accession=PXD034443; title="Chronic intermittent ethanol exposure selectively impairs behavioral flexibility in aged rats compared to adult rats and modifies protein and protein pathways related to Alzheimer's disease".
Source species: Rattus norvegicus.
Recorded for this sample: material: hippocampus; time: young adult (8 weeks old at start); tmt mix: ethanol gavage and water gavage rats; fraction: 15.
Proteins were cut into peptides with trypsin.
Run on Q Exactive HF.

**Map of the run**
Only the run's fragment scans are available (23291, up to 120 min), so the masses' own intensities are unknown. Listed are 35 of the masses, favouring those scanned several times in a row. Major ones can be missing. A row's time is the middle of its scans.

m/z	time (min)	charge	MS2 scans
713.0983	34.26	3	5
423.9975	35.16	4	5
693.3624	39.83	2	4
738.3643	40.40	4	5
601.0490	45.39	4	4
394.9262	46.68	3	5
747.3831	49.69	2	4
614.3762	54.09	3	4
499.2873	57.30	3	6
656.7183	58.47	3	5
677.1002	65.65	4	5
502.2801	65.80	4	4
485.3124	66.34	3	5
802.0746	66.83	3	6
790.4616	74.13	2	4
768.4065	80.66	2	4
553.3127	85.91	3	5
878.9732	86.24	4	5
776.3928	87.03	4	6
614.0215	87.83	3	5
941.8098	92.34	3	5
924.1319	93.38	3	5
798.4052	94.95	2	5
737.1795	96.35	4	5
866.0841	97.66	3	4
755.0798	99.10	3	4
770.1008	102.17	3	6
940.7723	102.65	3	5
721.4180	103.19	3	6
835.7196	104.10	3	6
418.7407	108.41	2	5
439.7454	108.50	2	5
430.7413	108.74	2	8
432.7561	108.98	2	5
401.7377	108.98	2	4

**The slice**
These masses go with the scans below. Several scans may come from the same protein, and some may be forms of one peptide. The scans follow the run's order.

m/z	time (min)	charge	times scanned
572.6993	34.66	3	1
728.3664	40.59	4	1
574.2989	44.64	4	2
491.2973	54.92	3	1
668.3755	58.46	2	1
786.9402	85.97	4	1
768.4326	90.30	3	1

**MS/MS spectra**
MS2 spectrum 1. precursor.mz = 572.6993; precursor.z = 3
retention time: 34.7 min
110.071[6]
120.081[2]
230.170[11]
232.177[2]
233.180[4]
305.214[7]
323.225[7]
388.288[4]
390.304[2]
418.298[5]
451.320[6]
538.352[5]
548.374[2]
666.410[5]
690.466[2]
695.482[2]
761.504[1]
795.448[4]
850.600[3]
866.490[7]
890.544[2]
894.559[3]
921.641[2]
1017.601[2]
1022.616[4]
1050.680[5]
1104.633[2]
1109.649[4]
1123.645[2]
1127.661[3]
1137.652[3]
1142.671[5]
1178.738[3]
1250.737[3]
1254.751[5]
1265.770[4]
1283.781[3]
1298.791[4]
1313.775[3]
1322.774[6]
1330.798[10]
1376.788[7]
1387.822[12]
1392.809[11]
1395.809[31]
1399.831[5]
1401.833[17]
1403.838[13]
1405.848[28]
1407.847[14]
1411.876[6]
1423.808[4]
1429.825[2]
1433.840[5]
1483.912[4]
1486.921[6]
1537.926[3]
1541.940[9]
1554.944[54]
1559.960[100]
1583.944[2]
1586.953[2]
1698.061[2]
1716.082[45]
Labelled peaks: 305.21: intact tag, 390.30: a1, 418.30: b1, 451.32: y1, 538.35: y2, 666.41: y3, 795.45: y4, 850.60: b2, 866.49: y5, 921.64: b3, 1050.68: b4, 1178.74: b5, 1265.77: b6, 1298.79: y6, 1716.08: p
Peptide call: [TMTpro]-LK[TMTpro]AEQSK[TMTpro] (0.90)
From: Spectrin, beta, non-erythrocytic 4 (Sptbn4, A0A0G2K677)

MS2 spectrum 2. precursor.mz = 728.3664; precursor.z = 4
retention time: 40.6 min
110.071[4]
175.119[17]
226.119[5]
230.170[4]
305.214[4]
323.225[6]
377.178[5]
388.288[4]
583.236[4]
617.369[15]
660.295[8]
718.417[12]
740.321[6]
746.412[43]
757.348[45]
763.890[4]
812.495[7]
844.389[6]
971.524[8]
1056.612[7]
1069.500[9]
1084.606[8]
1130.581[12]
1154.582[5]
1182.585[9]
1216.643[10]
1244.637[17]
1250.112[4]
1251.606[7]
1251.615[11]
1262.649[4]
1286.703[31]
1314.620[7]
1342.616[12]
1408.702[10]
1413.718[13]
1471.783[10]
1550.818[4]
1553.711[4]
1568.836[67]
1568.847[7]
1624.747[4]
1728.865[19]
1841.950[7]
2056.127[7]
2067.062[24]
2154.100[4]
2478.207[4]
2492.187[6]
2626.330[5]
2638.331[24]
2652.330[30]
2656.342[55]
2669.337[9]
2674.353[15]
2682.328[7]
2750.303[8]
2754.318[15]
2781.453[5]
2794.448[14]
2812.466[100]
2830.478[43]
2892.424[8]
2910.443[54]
Labelled peaks: 175.12: y1, 226.12: internal PQ, 305.21: intact tag, 377.18: y3, 583.24: internal PPGESD, 617.37: b3-H3PO4, 660.30: y6, 740.32: y7-NH3, 746.41: b4-H3PO4, 757.35: y7, 763.89: b12-H3PO4++, 812.50: internal PGGAPK[TMTpro], 844.39: b4, 971.52: b6-H3PO4, 1069.50: b6, 1084.61: b7-H3PO4, 1154.58: a7, 1182.59: b7, 1244.64: b8-H3PO4, 1286.70: y9, 1314.62: a8, 1342.62: b8, 1471.78: y12, 1550.82: y13-H2O, 1553.71: b11, 1568.84: y13, 1624.75: b12, 1728.87: y14, 1841.95: y15, 2056.13: b14-H3PO4, 2067.06: y17, 2154.10: b14, 2910.44: p
Peptide call: [TMTpro]-RSS[Phospho]EPQLC[Carbamidomethyl]PGGAPK[TMTpro]PPGESDR (0.55); or [TMTpro]-RS[Phospho]SEPQLC[Carbamidomethyl]PGGAPK[TMTpro]PPGESDR (0.40)
The doubt is over which residue is modified.
From: SH2 domain containing 3C (Predicted) (Sh2d3c, A6JU82)

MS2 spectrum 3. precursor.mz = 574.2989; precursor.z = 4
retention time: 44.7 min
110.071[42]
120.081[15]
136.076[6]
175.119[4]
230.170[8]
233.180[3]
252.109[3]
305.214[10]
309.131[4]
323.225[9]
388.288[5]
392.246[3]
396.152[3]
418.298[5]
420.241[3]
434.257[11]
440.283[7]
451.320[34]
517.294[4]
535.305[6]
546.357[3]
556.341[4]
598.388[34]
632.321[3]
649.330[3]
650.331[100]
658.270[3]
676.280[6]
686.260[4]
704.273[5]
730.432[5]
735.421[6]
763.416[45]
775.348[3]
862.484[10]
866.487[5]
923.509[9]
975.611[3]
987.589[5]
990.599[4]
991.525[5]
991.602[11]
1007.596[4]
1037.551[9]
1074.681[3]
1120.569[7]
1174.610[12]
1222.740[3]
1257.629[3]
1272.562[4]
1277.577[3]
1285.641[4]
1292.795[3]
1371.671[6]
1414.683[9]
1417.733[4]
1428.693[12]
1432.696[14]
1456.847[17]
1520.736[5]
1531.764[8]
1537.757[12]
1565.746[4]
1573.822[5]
Labelled peaks: 110.07: H immonium, 120.08: F immonium, 252.11: internal HN, 305.21: intact tag, 309.13: internal HNG, 396.15: internal EEH, 434.26: b1, 451.32: y1, 517.29: b2-H2O, 535.31: b2, 598.39: y2, 632.32: b3-H2O, 650.33: b3, 735.42: a4, 763.42: b4, 862.48: b5, 866.49: y4, 923.51: y5, 991.53: b6, 1037.55: y6, 1120.57: b7, 1174.61: y7, 1257.63: b8, 1285.64: y8-H2O, 1371.67: b9, 1414.68: y9-H2O, 1428.69: b10, 1432.70: y9, 1531.76: y10, 1537.76: a11, 1565.75: b11
Peptide call: [TMTpro]-ETDLVEEHNGHMFK[TMTpro] (0.99)
From: Unconventional myosin-IXa (Myo9a, Q9Z1N3)

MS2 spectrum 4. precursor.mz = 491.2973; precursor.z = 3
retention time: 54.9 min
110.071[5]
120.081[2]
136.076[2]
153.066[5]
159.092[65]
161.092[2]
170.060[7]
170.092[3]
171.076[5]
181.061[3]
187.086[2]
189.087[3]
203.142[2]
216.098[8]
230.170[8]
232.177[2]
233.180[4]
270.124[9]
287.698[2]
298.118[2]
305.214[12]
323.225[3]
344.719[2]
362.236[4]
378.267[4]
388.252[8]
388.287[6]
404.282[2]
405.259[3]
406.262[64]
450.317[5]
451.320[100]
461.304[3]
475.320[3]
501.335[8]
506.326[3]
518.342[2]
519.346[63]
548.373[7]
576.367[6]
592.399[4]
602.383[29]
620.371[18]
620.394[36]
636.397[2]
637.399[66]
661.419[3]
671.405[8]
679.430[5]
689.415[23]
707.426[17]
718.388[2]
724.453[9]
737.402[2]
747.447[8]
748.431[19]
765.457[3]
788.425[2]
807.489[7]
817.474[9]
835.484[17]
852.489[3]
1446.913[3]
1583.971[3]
Labelled peaks: 159.09: W immonium, 161.09: internal TS-CO, 171.08: internal TS-H2O, 189.09: internal TS, 216.10: internal SQ, 305.21: intact tag, 378.27: a1, 406.26: b1, 451.32: y1, 501.34: b2-H2O, 519.35: b2, 592.40: a3, 602.38: b3-H2O, 620.37: y2-NH3, 620.39: b3, 637.40: y2, 679.43: a4, 689.42: b4-H2O, 707.43: b4, 747.45: y3-H2O, 748.43: y3-NH3, 765.46: y3, 807.49: a5, 817.47: b5-H2O, 835.48: b5, 852.49: y4
Peptide call: [TMTpro]-TITSQWK[TMTpro] (0.90); or [TMTpro]-TLTSQWK[TMTpro] (0.05)
The I/L forms fit the peaks equally well.
From: Methylmalonate-semialdehyde/malonate-semialdehyde dehydrogenase [acylating], mitochondrial (Aldh6a1, Q02253)

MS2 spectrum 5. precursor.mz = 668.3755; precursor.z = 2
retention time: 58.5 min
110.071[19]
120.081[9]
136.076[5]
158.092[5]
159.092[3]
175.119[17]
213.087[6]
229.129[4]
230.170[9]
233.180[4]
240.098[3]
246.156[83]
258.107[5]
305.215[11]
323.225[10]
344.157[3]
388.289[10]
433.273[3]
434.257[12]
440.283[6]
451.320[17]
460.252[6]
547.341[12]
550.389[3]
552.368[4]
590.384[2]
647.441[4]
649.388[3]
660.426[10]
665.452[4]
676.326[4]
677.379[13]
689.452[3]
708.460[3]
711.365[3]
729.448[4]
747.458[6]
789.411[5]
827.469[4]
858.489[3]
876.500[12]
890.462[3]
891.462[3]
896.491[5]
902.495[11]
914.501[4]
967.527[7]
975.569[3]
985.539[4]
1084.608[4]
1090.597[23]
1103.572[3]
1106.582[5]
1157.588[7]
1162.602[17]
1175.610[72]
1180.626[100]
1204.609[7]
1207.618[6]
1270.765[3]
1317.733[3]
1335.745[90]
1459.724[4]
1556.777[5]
Labelled peaks: 158.09: y1-NH3, 175.12: y1, 229.13: y2-NH3, 246.16: y2, 305.22: intact tag, 344.16: y3-NH3, 434.26: b1, 460.25: y4, 547.34: b2, 660.43: b3, 676.33: y6, 729.45: b4-H2O, 747.46: b4, 789.41: y7, 858.49: b5-H2O, 876.50: b5, 902.50: y8, 975.57: b6, 1090.60: b7, 1335.75: p
Peptide call: [TMTpro]-ELLSEVDAR (0.99)
From: SH2 domain containing 3C (Predicted) (Sh2d3c, A6JU82)
Apparently also in the isolation window: [TMTpro]-LSHANSAVVLSAVK[TMTpro], 3+, precursor 668.74. Ions: 451.32: y1, 550.39: y2, 708.46: y4, 827.47: b5, 914.50: b6, 985.54: b7, 1084.61: b8

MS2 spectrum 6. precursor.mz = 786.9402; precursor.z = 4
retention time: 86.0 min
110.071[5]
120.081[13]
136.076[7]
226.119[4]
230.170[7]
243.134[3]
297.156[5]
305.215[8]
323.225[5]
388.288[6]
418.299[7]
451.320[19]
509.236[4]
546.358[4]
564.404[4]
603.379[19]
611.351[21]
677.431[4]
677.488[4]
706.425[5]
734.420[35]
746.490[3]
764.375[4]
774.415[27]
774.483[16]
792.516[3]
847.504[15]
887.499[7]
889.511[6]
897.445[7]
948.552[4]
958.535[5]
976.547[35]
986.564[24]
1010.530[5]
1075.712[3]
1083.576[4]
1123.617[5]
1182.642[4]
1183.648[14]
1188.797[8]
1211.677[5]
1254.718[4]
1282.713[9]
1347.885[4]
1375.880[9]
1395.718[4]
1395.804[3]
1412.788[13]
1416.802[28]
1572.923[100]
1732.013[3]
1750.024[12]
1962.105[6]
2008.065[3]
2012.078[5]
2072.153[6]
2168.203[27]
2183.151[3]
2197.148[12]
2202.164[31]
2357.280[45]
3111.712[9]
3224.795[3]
Labelled peaks: 120.08: F immonium, 136.08: Y immonium, 297.16: internal PQA, 305.22: intact tag, 418.30: b1, 451.32: y1, 509.24: internal PDPQA, 546.36: b3, 603.38: b4, 611.35: y2, 677.43: internal PFK[TMTpro], 706.43: a5, 734.42: b5, 774.42: y3, 774.48: internal PPFK[TMTpro], 847.50: b6, 887.50: y4, 889.51: internal PFK[TMTpro]PD, 948.55: a7, 958.54: y5, 976.55: b7, 986.56: internal PPFK[TMTpro]PD, 1183.65: y7, 1395.72: y9, 1732.01: b11-H2O, 1750.02: b11, 1962.11: b13, 2072.15: y12
Peptide call: [TMTpro]-LGAGMLEPPFK[TMTpro]PDPQAIYC[Carbamidomethyl]K[TMTpro] (0.99)
From: G protein-coupled receptor kinase 6 (Grk6, P97711)

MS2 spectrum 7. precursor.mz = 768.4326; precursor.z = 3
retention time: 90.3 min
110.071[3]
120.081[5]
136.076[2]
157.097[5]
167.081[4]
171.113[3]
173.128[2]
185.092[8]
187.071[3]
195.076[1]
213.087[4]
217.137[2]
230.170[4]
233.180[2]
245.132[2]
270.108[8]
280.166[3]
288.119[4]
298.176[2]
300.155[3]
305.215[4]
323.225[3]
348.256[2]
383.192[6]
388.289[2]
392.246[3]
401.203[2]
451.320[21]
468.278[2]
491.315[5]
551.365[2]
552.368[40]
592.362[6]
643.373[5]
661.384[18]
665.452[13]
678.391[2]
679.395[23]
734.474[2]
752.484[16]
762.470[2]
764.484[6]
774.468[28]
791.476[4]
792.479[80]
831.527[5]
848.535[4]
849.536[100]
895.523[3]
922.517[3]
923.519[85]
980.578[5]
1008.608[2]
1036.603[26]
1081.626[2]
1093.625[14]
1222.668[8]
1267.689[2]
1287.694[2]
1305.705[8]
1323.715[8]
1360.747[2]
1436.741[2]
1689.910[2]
Labelled peaks: 157.10: internal PS-CO, 167.08: internal PS-H2O, 171.11: internal LG, 185.09: internal PS, 187.07: internal GE, 217.14: internal LM-CO, 245.13: internal LM, 270.11: internal GET-H2O, 280.17: internal PSI-H2O, 288.12: internal GET, 298.18: internal PSI, 300.16: internal LGE, 305.22: intact tag, 392.25: b1, 401.20: internal LGET, 451.32: y1, 491.32: b2, 552.37: y2, 592.36: b3, 661.38: b4-H2O, 665.45: y3, 679.40: b4, 734.47: y4-H2O, 752.48: y4, 764.48: a5, 774.47: b5-H2O, 792.48: b5, 831.53: y5-H2O, 849.54: y5, 895.52: a6, 923.52: b6, 980.58: y6, 1008.61: a7, 1036.60: b7, 1081.63: y7, 1093.63: b8, 1222.67: b9, 1267.69: y9, 1305.71: b10-H2O, 1323.72: b10, 1436.74: b11-H2O
Peptide call: [TMTpro]-SVTSLMLGETMPSITK[TMTpro] (0.99)
From: Methylmalonate-semialdehyde/malonate-semialdehyde dehydrogenase [acylating], mitochondrial (Aldh6a1, Q02253)

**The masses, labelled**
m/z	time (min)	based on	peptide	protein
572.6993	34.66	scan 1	[TMTpro]-LK[TMTpro]AEQSK[TMTpro]	Sptbn4
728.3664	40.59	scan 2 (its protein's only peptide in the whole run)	[TMTpro]-RSS[Phospho]EPQLC[Carbamidomethyl]PGGAPK[TMTpro]PPGESDR (site uncertain)	Sh2d3c (rests on one peptide)
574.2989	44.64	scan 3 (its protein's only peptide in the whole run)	[TMTpro]-ETDLVEEHNGHMFK[TMTpro]	Myo9a (rests on one peptide)
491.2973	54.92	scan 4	[TMTpro]-TITSQWK[TMTpro]	Aldh6a1
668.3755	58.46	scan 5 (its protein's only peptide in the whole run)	[TMTpro]-ELLSEVDAR	Sh2d3c (rests on one peptide)
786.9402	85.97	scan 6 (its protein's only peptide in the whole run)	[TMTpro]-LGAGMLEPPFK[TMTpro]PDPQAIYC[Carbamidomethyl]K[TMTpro]	Grk6 (rests on one peptide)
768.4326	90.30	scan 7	[TMTpro]-SVTSLMLGETMPSITK[TMTpro]	Aldh6a1

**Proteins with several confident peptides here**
- Scans 2 and 5: 2 peptides of SH2 domain containing 3C (Predicted) (Sh2d3c, A6JU82). These scans cover residues 439-459 and 573-581 of its 853 residues.
- Scans 4 and 7: 2 peptides of Methylmalonate-semialdehyde/malonate-semialdehyde dehydrogenase [acylating], mitochondrial (Aldh6a1, Q02253). These scans cover residues 150-165 and 511-517 of its 535 residues.